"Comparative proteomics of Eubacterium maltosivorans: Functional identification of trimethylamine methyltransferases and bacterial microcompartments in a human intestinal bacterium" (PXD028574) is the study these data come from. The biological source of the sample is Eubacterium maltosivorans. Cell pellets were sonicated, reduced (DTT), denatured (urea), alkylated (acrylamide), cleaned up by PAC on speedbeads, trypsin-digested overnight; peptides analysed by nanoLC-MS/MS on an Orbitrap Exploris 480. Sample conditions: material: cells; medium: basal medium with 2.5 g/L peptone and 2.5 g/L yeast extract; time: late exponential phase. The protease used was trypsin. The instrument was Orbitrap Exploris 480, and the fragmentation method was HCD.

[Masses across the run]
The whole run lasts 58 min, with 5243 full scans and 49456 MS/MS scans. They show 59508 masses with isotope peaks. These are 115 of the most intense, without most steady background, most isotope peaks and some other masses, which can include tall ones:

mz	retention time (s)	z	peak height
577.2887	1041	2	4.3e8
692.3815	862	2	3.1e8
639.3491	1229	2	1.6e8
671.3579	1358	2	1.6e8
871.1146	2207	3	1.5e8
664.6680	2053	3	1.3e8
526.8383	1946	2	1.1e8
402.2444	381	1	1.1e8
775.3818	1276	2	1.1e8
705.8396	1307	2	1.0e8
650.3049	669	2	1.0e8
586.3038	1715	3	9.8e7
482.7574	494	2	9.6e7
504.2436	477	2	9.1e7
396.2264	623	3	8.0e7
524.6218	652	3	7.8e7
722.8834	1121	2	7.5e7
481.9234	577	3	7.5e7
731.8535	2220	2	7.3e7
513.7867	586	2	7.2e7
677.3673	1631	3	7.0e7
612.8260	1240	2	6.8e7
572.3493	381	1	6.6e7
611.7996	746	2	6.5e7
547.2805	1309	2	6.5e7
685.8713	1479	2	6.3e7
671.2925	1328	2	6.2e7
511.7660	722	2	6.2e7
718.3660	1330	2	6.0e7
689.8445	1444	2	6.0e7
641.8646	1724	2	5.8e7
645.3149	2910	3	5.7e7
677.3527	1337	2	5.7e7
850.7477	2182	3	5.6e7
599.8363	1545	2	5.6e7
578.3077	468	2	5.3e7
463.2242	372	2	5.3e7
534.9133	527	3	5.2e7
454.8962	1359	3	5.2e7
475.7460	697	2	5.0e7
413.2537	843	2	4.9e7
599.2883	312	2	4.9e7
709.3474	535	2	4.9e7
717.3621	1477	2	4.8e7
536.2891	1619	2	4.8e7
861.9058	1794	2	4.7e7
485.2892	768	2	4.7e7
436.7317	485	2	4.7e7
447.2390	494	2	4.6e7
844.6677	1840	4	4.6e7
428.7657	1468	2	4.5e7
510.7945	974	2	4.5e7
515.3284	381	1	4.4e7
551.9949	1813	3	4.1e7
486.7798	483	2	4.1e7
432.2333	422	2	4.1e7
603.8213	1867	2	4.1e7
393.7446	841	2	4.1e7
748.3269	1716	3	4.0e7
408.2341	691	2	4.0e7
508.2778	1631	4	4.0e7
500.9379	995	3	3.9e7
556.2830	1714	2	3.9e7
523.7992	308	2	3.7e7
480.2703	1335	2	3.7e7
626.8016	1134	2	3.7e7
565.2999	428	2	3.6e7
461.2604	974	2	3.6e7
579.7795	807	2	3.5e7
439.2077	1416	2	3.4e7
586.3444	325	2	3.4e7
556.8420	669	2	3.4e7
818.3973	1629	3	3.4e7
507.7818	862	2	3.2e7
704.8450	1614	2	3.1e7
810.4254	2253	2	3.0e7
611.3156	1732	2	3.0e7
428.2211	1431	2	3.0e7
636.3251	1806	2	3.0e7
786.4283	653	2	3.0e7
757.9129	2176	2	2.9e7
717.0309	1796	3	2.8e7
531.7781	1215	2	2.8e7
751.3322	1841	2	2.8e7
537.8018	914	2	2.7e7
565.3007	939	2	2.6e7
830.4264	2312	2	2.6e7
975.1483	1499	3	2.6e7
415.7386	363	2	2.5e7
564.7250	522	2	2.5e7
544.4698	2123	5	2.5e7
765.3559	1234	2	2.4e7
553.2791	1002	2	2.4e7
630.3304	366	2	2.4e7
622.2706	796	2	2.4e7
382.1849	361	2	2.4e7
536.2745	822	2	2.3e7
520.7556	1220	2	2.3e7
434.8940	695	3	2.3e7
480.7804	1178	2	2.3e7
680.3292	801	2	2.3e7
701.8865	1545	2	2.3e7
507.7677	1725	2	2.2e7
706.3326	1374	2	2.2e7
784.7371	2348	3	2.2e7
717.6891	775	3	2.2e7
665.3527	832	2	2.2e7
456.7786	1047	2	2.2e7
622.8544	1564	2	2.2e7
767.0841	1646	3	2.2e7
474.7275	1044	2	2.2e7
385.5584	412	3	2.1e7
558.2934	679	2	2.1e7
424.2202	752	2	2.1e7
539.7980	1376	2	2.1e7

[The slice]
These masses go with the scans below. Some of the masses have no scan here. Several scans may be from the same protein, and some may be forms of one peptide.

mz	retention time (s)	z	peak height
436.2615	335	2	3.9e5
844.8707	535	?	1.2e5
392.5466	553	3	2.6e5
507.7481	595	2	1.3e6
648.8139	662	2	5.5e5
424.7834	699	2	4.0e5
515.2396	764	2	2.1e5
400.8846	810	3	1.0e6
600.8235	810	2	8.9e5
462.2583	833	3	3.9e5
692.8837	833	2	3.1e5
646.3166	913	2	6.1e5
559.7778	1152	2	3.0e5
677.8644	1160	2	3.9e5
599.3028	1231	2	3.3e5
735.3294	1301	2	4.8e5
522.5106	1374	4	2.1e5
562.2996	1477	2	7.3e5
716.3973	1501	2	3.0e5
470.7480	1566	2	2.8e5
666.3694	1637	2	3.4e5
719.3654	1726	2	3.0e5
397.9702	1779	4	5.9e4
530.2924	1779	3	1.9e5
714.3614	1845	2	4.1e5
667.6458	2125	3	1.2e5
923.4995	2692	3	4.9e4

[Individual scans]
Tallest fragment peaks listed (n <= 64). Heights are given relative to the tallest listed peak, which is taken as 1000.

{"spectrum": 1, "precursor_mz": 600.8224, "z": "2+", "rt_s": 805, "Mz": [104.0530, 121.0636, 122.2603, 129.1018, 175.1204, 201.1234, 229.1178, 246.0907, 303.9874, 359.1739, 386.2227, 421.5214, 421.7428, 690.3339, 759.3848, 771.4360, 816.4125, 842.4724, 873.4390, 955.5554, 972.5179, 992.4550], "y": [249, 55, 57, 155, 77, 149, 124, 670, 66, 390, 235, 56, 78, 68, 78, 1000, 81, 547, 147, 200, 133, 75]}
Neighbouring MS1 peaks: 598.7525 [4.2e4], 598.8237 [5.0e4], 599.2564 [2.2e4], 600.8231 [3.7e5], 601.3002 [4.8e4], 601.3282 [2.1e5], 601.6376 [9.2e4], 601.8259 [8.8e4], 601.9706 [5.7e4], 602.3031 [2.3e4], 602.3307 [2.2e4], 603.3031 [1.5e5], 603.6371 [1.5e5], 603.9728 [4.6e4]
ID: MNIAPEEIKR
Conf.: 90%
Source protein: (4Fe-4S)-binding protein (CPZ25_012140, A0A4P9CB53)
Peak identities: [(104.0530, "immonium M"), (175.1204, "y_1"), (246.0907, "b_2"), (359.1739, "b_3"), (386.2227, "y_6++"), (421.7428, "y_7++"), (771.4360, "y_6"), (842.4724, "y_7"), (955.5554, "y_8")]

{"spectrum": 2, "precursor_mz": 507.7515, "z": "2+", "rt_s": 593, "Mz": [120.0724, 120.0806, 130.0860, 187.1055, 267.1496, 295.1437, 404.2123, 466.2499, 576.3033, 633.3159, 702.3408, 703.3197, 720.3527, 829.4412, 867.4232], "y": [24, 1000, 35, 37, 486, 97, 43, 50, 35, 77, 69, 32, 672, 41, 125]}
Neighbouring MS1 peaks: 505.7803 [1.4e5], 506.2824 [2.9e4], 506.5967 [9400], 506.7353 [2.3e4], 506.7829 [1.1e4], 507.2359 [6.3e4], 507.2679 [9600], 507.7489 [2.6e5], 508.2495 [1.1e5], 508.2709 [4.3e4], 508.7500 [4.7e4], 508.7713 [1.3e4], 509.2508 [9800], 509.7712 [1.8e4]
ID: FFSGTAQEK
Conf.: 90%
Source protein: LD-carboxypeptidase (CPZ25_012765, A0A4P9C9D2)
Peak identities: [(120.0806, "immonium F"), (130.0860, "y_1-NH3"), (267.1496, "a_2"), (295.1437, "b_2"), (404.2123, "y_3"), (576.3033, "y_5"), (633.3159, "y_6"), (702.3408, "y_7-H2O"), (703.3197, "y_7-NH3"), (720.3527, "y_7"), (867.4232, "y_8")]

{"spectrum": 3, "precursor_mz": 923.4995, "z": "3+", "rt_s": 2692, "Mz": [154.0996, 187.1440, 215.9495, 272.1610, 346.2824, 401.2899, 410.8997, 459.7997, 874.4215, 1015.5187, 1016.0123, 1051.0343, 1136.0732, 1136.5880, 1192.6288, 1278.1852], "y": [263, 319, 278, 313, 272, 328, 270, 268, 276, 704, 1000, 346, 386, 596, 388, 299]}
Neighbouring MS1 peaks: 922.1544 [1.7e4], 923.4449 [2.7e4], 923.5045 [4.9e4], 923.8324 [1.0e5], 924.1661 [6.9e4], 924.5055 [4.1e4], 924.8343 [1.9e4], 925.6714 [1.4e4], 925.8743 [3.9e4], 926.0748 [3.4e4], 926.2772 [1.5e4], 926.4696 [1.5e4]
ID: TIGILGLAPDFGTDDLREAPSLDIIR
Conf.: 60%
Other possibilities: other (confidence 40%)
Source protein: UDP-glucose 6-dehydrogenase (CPZ25_010915, A0A4V1GM26), if the peptide is right
Peak identities: [(187.1440, "a_2"), (272.1610, "b_3"), (401.2899, "y_3"), (1015.5187, "y_18++"), (1016.0123, "y_18++ isotope"), (1051.0343, "y_19++"), (1136.0732, "y_21++"), (1192.6288, "y_22++")]

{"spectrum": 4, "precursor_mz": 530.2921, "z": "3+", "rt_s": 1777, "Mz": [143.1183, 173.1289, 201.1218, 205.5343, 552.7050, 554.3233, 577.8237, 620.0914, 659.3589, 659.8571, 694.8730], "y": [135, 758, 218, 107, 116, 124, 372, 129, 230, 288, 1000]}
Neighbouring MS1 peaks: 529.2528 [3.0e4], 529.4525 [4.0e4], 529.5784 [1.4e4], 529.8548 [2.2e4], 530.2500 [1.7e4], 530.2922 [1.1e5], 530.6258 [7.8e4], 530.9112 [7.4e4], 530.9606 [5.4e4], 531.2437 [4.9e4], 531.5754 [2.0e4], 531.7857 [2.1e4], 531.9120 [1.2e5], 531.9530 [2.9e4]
ID: SLAYSILFRHPER
Conf.: 90%
Source protein: Phenylalanine--tRNA ligase beta subunit (pheT, A0A4P9C4R1)
Peak identities: [(173.1289, "a_2"), (201.1218, "b_2"), (554.3233, "int(LFRH)"), (577.8237, "y_9++"), (659.3589, "y_10++"), (659.8571, "y_10++ isotope"), (694.8730, "y_11++")]

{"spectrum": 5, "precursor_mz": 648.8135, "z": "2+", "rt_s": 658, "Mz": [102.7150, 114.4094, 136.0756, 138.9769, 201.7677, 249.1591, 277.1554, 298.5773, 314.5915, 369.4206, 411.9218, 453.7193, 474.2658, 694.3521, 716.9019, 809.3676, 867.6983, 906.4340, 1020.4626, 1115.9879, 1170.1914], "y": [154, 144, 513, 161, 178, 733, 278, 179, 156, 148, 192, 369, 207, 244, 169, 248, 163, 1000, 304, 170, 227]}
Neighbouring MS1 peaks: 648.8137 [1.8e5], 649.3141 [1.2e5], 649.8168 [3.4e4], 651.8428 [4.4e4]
ID: IYNPDGYQQAK
Conf.: 99%
Source protein: UDP-glucose 6-dehydrogenase (CPZ25_010915, A0A4V1GM26)
Peak identities: [(136.0756, "immonium Y"), (249.1591, "a_2"), (277.1554, "b_2"), (453.7193, "y_8++"), (474.2658, "y_4"), (694.3521, "y_6"), (809.3676, "y_7"), (906.4340, "y_8"), (1020.4626, "y_9")]

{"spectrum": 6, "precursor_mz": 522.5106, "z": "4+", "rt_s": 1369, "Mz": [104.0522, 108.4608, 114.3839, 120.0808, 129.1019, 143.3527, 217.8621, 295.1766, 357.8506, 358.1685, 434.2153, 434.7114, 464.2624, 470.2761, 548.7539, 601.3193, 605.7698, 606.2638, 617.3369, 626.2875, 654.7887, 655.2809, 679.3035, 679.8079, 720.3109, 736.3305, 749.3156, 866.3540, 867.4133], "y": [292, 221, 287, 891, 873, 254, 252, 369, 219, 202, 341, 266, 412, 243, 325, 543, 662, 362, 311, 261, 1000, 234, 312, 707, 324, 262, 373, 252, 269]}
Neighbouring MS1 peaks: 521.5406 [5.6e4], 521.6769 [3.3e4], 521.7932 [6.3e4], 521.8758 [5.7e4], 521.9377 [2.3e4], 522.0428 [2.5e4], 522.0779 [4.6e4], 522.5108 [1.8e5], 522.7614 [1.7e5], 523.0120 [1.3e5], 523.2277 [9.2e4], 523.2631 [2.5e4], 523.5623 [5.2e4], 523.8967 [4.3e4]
ID: VKGQGFLFNNDHEHFAAR
Conf.: 90%
Source protein: (4Fe-4S)-binding protein (CPZ25_012140, A0A4P9CB53)
Peak identities: [(120.0808, "immonium F"), (434.2153, "y_7++"), (464.2624, "y_4"), (470.2761, "b_5"), (548.7539, "y_9++"), (601.3193, "y_5"), (605.7698, "y_10++"), (617.3369, "b_6"), (679.3035, "y_11++"), (867.4133, "y_7")]

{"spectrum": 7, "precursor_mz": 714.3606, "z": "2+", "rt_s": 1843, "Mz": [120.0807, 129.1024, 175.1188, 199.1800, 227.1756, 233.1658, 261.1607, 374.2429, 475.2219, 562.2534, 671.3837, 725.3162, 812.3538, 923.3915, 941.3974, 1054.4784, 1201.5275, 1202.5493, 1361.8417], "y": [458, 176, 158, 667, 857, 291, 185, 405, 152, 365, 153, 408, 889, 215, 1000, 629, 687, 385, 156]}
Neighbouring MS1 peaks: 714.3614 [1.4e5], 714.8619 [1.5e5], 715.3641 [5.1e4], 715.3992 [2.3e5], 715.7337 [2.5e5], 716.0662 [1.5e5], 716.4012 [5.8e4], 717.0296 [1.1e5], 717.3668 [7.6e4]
ID: LLFLESYSGGADR
Conf.: 99%
Source protein: LD-carboxypeptidase (CPZ25_012765, A0A4P9C9D2)
Peak identities: [(120.0807, "immonium F"), (175.1188, "y_1"), (199.1800, "a_2"), (227.1756, "b_2"), (233.1658, "int(LF-CO)"), (261.1607, "int(LF)"), (374.2429, "b_3"), (475.2219, "y_5"), (562.2534, "y_6"), (725.3162, "y_7"), (812.3538, "y_8"), (923.3915, "y_9-H2O"), (941.3974, "y_9"), (1054.4784, "y_10"), (1201.5275, "y_11")]

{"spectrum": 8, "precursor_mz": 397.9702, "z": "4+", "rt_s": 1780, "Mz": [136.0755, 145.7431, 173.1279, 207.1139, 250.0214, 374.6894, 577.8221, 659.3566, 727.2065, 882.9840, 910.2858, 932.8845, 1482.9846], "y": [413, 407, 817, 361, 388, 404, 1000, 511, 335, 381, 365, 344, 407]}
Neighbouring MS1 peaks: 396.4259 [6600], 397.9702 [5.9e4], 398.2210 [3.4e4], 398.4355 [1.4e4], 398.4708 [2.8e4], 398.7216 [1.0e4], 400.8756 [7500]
ID: SLAYSILFRHPER
Conf.: 60%
Other possibilities: other (confidence 40%)
Source protein: Phenylalanine--tRNA ligase beta subunit (pheT, A0A4P9C4R1), if the peptide is right
Peak identities: [(136.0755, "immonium Y"), (173.1279, "a_2"), (577.8221, "y_9++"), (659.3566, "y_10++")]

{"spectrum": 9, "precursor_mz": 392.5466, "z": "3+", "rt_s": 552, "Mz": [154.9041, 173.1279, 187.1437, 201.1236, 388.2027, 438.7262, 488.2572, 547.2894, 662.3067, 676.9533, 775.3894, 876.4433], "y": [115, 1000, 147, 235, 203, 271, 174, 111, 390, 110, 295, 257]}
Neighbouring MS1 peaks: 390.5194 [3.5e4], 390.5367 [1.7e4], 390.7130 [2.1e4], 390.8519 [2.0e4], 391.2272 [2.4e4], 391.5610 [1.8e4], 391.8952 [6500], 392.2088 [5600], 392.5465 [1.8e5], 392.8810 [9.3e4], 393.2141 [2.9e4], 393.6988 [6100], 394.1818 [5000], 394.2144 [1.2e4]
ID: TVVTLDDKER
Conf.: 99%
Source protein: Phenylalanine--tRNA ligase beta subunit (pheT, A0A4P9C4R1)
Peak identities: [(173.1279, "a_2"), (201.1236, "b_2"), (388.2027, "y_6++"), (438.7262, "y_7++"), (488.2572, "y_8++"), (547.2894, "y_4"), (662.3067, "y_5"), (775.3894, "y_6"), (876.4433, "y_7")]

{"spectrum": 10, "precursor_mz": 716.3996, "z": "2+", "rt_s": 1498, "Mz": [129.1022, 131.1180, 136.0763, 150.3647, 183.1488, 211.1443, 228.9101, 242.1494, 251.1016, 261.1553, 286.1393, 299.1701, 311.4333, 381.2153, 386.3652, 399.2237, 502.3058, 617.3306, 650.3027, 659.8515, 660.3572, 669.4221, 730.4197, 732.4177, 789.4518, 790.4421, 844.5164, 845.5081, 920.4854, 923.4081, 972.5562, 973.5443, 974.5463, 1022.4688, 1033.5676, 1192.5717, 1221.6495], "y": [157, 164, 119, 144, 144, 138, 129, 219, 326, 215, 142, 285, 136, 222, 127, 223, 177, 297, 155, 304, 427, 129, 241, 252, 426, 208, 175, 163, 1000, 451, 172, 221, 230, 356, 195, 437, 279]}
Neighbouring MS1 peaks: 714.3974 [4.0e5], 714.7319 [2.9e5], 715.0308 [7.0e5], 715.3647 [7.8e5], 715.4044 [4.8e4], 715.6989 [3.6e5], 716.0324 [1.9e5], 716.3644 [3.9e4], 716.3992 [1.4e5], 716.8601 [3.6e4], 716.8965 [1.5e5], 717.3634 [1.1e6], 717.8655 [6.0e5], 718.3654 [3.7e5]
ID: IPSTIMGGTTLVGGK
Conf.: 99%
Source protein: Phenylalanine--tRNA ligase beta subunit (pheT, A0A4P9C4R1)
Peak identities: [(129.1022, "y_1-H2O"), (183.1488, "a_2"), (211.1443, "b_2"), (261.1553, "y_3"), (286.1393, "int(PST)"), (381.2153, "b_4-H2O"), (399.2237, "b_4"), (659.8515, "y_14++"), (660.3572, "y_14++ isotope"), (732.4177, "y_8"), (789.4518, "y_9"), (920.4854, "y_10"), (1033.5676, "y_11"), (1221.6495, "y_13")]
Likely interfering peptide: LQGIVSWGSGCAQK, 2+, precursor 717.36. Ions: b_2 242.1494, b_3 299.1701, y_9 923.4081, y_10 1022.4688, y_12 1192.5717

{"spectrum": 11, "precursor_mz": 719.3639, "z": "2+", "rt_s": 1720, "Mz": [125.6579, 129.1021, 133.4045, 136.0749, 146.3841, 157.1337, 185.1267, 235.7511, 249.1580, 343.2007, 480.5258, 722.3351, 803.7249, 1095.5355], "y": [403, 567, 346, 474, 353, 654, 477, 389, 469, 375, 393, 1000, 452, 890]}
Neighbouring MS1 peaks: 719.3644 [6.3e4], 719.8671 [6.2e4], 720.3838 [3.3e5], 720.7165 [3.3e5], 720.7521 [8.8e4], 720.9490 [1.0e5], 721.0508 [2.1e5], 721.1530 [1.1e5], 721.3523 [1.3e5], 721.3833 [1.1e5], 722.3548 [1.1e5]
ID: LAGTPYLPDFSEK
Conf.: 90%
Source protein: LD-carboxypeptidase (CPZ25_012765, A0A4P9C9D2)
Peak identities: [(129.1021, "y_1-H2O"), (136.0749, "immonium Y"), (157.1337, "a_2"), (185.1267, "b_2"), (343.2007, "b_4"), (722.3351, "y_6"), (1095.5355, "y_9")]

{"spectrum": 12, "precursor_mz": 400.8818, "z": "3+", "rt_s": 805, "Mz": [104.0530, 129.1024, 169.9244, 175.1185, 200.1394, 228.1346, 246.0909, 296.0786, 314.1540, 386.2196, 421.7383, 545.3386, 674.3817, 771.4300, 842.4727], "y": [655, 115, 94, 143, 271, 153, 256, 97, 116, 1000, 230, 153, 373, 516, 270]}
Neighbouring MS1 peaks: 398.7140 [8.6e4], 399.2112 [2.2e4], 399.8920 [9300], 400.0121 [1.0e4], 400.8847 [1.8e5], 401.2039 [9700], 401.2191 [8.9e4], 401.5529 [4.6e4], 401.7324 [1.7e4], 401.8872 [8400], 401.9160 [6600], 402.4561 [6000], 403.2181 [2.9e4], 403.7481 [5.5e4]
The same neutral mass as scan 1, in a different charge state and at about the same time. Shared peaks include that scan's b_2, y_1, y_6, y_6++, y_7 and y_7++.
ID: MNIAPEEIKR
Conf.: 90%
Source protein: (4Fe-4S)-binding protein (CPZ25_012140, A0A4P9CB53)
Peak identities: [(104.0530, "immonium M"), (175.1185, "y_1"), (200.1394, "y_3-NH3++"), (228.1346, "int(NI)"), (246.0909, "b_2"), (386.2196, "y_6++"), (421.7383, "y_7++"), (545.3386, "y_4"), (674.3817, "y_5"), (771.4300, "y_6"), (842.4727, "y_7")]

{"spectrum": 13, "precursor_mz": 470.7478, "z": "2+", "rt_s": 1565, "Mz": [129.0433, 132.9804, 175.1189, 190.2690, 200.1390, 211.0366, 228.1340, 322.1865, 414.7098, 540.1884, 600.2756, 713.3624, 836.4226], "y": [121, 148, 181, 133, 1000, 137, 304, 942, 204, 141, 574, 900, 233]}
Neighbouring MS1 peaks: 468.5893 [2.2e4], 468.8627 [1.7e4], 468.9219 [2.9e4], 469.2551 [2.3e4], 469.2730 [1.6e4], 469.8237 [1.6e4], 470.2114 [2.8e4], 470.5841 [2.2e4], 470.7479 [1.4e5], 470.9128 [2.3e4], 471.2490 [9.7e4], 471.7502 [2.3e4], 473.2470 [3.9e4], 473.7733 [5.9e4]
ID: NLIYDFR
Conf.: 98%
Source protein: LD-carboxypeptidase (CPZ25_012765, A0A4P9C9D2)
Peak identities: [(175.1189, "y_1"), (200.1390, "a_2"), (228.1340, "b_2"), (322.1865, "y_2"), (600.2756, "y_4"), (713.3624, "y_5")]

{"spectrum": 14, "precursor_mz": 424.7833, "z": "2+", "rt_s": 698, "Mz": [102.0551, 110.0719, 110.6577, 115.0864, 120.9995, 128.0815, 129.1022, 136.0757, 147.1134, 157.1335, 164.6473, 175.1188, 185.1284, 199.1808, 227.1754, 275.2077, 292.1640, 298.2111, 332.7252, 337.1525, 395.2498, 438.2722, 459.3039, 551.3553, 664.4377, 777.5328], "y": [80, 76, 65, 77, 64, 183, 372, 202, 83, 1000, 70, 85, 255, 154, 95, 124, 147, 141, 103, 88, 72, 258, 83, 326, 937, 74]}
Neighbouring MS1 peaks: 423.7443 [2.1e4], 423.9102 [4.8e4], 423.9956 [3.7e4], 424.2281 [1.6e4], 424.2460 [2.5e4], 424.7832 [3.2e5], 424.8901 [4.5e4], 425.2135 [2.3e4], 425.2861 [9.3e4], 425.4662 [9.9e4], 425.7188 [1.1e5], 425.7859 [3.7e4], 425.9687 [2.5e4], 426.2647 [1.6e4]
ID: AILLYKK
Conf.: 99%
Source protein: (4Fe-4S)-binding protein (CPZ25_012140, A0A4P9CB53)
Peak identities: [(129.1022, "y_1-H2O"), (136.0757, "immonium Y"), (147.1134, "y_1"), (157.1335, "a_2"), (185.1284, "b_2"), (199.1808, "int(IL-CO)"), (227.1754, "int(IL)"), (275.2077, "y_2"), (292.1640, "int(YK)"), (298.2111, "b_3"), (332.7252, "y_5++"), (438.2722, "y_3"), (551.3553, "y_4"), (664.4377, "y_5"), (777.5328, "y_6")]

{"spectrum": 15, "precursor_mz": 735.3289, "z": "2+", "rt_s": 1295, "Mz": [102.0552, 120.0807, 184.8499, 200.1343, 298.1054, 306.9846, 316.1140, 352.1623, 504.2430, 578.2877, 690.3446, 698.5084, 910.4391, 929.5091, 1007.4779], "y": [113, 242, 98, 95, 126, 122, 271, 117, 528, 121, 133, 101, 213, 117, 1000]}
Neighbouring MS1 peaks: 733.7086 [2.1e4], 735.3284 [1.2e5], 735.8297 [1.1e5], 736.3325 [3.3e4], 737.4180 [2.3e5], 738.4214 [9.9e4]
ID: EGEFPGYESGLER
Conf.: 90%
Source protein: UDP-glucose 6-dehydrogenase (CPZ25_010915, A0A4V1GM26)
Peak identities: [(102.0552, "a_1"), (120.0807, "immonium F"), (298.1054, "b_3-H2O"), (316.1140, "b_3"), (504.2430, "y_9++"), (690.3446, "y_6"), (1007.4779, "y_9")]

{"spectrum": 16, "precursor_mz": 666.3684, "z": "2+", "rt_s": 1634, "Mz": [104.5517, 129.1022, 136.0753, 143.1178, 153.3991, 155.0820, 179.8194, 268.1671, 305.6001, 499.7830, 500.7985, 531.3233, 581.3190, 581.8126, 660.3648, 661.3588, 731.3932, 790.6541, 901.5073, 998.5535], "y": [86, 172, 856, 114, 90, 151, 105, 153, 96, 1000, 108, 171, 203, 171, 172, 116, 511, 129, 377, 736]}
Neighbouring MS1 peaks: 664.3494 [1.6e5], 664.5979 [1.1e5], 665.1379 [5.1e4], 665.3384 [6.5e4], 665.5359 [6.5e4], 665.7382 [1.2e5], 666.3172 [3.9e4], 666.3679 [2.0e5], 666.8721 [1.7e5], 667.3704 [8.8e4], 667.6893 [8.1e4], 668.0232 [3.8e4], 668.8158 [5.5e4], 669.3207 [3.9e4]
ID: GIYPGLAETAALR
Conf.: 99%
Source protein: Phenylalanine--tRNA ligase beta subunit (pheT, A0A4P9C4R1)
Peak identities: [(136.0753, "immonium Y"), (143.1178, "a_2"), (155.0820, "int(PG)"), (499.7830, "y_10++"), (531.3233, "y_5"), (581.3190, "y_11++"), (660.3648, "y_6"), (901.5073, "y_9"), (998.5535, "y_10")]

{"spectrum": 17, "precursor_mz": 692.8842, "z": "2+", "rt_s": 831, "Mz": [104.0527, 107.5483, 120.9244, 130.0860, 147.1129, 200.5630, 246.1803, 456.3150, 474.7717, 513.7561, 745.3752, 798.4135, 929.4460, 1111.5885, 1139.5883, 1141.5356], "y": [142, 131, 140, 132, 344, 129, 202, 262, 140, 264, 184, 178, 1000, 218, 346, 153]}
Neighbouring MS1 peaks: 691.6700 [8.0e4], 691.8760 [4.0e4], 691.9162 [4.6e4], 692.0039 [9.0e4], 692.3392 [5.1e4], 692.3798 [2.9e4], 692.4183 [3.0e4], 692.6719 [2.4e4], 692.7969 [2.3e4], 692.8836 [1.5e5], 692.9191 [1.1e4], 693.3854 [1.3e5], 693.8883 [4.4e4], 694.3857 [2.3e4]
ID: EVVRNEAMPIVK
Conf.: 90%
Source protein: LD-carboxypeptidase (CPZ25_012765, A0A4P9C9D2)
Peak identities: [(104.0527, "immonium M"), (130.0860, "y_1-NH3"), (147.1129, "y_1"), (246.1803, "y_2"), (456.3150, "y_4"), (513.7561, "b_9++"), (798.4135, "b_7"), (929.4460, "b_8"), (1111.5885, "a_10"), (1139.5883, "b_10")]

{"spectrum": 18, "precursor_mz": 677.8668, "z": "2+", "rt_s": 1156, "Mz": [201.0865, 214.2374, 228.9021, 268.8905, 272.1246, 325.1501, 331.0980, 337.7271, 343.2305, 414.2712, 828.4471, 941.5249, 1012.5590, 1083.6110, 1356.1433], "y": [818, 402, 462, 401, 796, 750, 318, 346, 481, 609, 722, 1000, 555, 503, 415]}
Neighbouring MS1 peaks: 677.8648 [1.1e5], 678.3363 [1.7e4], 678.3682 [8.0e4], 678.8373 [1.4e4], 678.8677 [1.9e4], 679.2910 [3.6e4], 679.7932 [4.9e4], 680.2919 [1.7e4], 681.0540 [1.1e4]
ID: EAAAALDEAVAPVK
Conf.: 99%
Source protein: Phenylalanine--tRNA ligase beta subunit (pheT, A0A4P9C4R1)
Peak identities: [(201.0865, "b_2"), (272.1246, "b_3"), (325.1501, "b_4-H2O"), (343.2305, "y_3"), (414.2712, "y_4"), (828.4471, "y_8"), (941.5249, "y_9"), (1012.5590, "y_10"), (1083.6110, "y_11")]

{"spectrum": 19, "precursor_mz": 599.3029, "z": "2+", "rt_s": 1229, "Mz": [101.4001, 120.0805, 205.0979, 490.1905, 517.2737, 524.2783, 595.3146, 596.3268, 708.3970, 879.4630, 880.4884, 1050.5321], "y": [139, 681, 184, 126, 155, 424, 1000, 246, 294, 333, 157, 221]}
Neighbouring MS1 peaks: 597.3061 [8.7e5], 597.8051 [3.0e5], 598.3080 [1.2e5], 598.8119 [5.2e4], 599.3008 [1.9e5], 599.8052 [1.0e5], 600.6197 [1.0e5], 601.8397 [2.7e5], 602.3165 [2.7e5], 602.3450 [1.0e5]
ID: FGNGNIAFTTR
Conf.: 99%
Source protein: (4Fe-4S)-binding protein (CPZ25_012140, A0A4P9CB53)
Peak identities: [(120.0805, "immonium F"), (205.0979, "b_2"), (524.2783, "y_4"), (595.3146, "y_5"), (708.3970, "y_6"), (879.4630, "y_8"), (1050.5321, "y_10")]

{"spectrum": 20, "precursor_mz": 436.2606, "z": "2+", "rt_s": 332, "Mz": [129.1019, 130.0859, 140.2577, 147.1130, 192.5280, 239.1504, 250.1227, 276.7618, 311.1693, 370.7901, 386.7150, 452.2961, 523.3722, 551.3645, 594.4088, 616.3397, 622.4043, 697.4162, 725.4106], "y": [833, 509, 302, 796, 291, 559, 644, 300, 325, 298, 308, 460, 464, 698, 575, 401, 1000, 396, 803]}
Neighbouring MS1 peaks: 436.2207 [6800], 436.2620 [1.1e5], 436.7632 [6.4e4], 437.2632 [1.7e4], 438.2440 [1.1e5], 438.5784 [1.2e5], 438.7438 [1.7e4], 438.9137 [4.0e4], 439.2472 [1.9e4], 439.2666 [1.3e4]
ID: VRPVVACK
Conf.: 99%
Source protein: (4Fe-4S)-binding protein (CPZ25_012140, A0A4P9CB53)
Peak identities: [(129.1019, "y_1-H2O"), (130.0859, "y_1-NH3"), (147.1130, "y_1"), (239.1504, "b_2-NH3"), (250.1227, "y_2"), (452.2961, "b_4"), (523.3722, "a_5"), (551.3645, "b_5"), (594.4088, "a_6"), (616.3397, "y_6"), (622.4043, "b_6"), (697.4162, "a_7"), (725.4106, "b_7")]

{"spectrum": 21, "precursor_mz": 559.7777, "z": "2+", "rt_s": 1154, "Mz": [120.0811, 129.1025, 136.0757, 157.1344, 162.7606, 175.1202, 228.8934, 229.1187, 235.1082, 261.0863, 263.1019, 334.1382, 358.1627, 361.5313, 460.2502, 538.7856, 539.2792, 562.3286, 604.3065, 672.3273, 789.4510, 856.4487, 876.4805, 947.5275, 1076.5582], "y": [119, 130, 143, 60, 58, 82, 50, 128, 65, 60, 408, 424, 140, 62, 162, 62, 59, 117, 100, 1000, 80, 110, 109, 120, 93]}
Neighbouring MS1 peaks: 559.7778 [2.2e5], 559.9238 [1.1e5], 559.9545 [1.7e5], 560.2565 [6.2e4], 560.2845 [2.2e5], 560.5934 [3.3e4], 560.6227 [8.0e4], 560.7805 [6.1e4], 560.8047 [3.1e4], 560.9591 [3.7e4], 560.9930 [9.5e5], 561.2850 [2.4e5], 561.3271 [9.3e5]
ID: FDAIPDGEVR
Conf.: 99%
Source protein: (4Fe-4S)-binding protein (CPZ25_012140, A0A4P9CB53)
Peak identities: [(120.0811, "immonium F"), (175.1202, "y_1"), (229.1187, "int(EV)"), (235.1082, "a_2"), (263.1019, "b_2"), (334.1382, "b_3"), (460.2502, "y_4"), (672.3273, "y_6"), (856.4487, "y_8")]

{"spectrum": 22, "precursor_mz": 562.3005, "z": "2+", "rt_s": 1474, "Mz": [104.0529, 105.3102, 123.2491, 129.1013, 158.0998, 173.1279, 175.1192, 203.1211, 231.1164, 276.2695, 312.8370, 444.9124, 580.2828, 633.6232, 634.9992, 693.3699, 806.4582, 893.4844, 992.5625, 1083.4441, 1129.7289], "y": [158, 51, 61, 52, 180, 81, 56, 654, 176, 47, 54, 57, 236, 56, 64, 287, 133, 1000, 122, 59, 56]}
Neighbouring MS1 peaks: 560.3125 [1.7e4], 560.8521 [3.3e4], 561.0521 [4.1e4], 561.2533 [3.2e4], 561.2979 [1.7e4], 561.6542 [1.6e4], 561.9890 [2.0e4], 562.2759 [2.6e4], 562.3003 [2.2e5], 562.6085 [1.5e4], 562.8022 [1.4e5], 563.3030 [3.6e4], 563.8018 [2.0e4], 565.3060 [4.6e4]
ID: MVSLLNQYR
Conf.: 99%
Source protein: LD-carboxypeptidase (CPZ25_012765, A0A4P9C9D2)
Peak identities: [(104.0529, "immonium M"), (175.1192, "y_1"), (203.1211, "a_2"), (231.1164, "b_2"), (580.2828, "y_4"), (693.3699, "y_5"), (806.4582, "y_6"), (893.4844, "y_7"), (992.5625, "y_8")]

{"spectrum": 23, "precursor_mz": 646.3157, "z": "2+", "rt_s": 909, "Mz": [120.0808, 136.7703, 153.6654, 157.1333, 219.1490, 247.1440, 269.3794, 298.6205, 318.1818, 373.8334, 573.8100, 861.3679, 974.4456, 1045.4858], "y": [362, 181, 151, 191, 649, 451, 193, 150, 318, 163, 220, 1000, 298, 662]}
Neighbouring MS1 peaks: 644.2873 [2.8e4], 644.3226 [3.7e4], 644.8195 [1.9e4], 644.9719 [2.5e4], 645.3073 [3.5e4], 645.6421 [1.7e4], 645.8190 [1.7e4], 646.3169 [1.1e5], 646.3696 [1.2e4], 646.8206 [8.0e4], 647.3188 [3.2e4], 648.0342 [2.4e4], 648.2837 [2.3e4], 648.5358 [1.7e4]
ID: FVAIGADNEEAR
Conf.: 90%
Source protein: UDP-glucose 6-dehydrogenase (CPZ25_010915, A0A4V1GM26)
Peak identities: [(120.0808, "immonium F"), (219.1490, "a_2"), (247.1440, "b_2"), (318.1818, "b_3"), (861.3679, "y_8"), (974.4456, "y_9"), (1045.4858, "y_10")]

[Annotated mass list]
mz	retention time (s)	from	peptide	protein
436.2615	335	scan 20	VRPVVACK	(4Fe-4S)-binding protein (A0A4P9CB53)
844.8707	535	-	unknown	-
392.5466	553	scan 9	TVVTLDDKER	pheT
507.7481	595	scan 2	FFSGTAQEK	LD-carboxypeptidase (A0A4P9C9D2)
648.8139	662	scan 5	IYNPDGYQQAK	UDP-glucose 6-dehydrogenase (A0A4V1GM26)
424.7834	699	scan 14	AILLYKK	(4Fe-4S)-binding protein (A0A4P9CB53)
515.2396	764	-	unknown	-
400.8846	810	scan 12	MNIAPEEIKR	(4Fe-4S)-binding protein (A0A4P9CB53)
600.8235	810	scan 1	MNIAPEEIKR	(4Fe-4S)-binding protein (A0A4P9CB53)
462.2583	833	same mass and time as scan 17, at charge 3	EVVRNEAMPIVK	LD-carboxypeptidase (A0A4P9C9D2)
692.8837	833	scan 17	EVVRNEAMPIVK	LD-carboxypeptidase (A0A4P9C9D2)
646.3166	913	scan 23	FVAIGADNEEAR	UDP-glucose 6-dehydrogenase (A0A4V1GM26)
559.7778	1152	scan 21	FDAIPDGEVR	(4Fe-4S)-binding protein (A0A4P9CB53)
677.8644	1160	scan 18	EAAAALDEAVAPVK	pheT
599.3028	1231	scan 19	FGNGNIAFTTR	(4Fe-4S)-binding protein (A0A4P9CB53)
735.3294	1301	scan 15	EGEFPGYESGLER	UDP-glucose 6-dehydrogenase (A0A4V1GM26)
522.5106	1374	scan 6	VKGQGFLFNNDHEHFAAR	(4Fe-4S)-binding protein (A0A4P9CB53)
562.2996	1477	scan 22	MVSLLNQYR	LD-carboxypeptidase (A0A4P9C9D2)
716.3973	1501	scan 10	IPSTIMGGTTLVGGK	pheT
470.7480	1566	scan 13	NLIYDFR	LD-carboxypeptidase (A0A4P9C9D2)
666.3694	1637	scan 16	GIYPGLAETAALR	pheT
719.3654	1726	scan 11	LAGTPYLPDFSEK	LD-carboxypeptidase (A0A4P9C9D2)
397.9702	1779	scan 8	SLAYSILFRHPER (uncertain)	pheT, if the peptide is right
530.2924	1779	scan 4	SLAYSILFRHPER	pheT
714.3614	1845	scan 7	LLFLESYSGGADR	LD-carboxypeptidase (A0A4P9C9D2)
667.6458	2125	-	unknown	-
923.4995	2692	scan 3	TIGILGLAPDFGTDDLREAPSLDIIR (uncertain)	UDP-glucose 6-dehydrogenase (A0A4V1GM26), if the peptide is right

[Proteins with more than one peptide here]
- Scans 1, 6, 12, 14, 19, 20 and 21: 6 peptides of (4Fe-4S)-binding protein (CPZ25_012140, A0A4P9CB53). These scans cover residues 1-28, 51-61, 95-102, 214-223 and 258-264 of its 311 residues.
- Scans 2, 7, 11, 13, 17 and 22: 6 peptides of LD-carboxypeptidase (CPZ25_012765, A0A4P9C9D2). These scans cover residues 52-60, 132-138, 184-218 and 252-263 of its 287 residues.
- Scans 4, 9, 10, 16 and 18: 5 peptides of Phenylalanine--tRNA ligase beta subunit (pheT, A0A4P9C4R1). These scans cover residues 184-197, 294-303, 371-383, 482-496 and 754-766 of its 794 residues. Scan 8 may belong here too.
- Scans 5, 15 and 23: 3 peptides of UDP-glucose 6-dehydrogenase (CPZ25_010915, A0A4V1GM26). These scans cover residues 46-58, 175-186 and 358-368 of its 445 residues. Scan 3 may belong here too.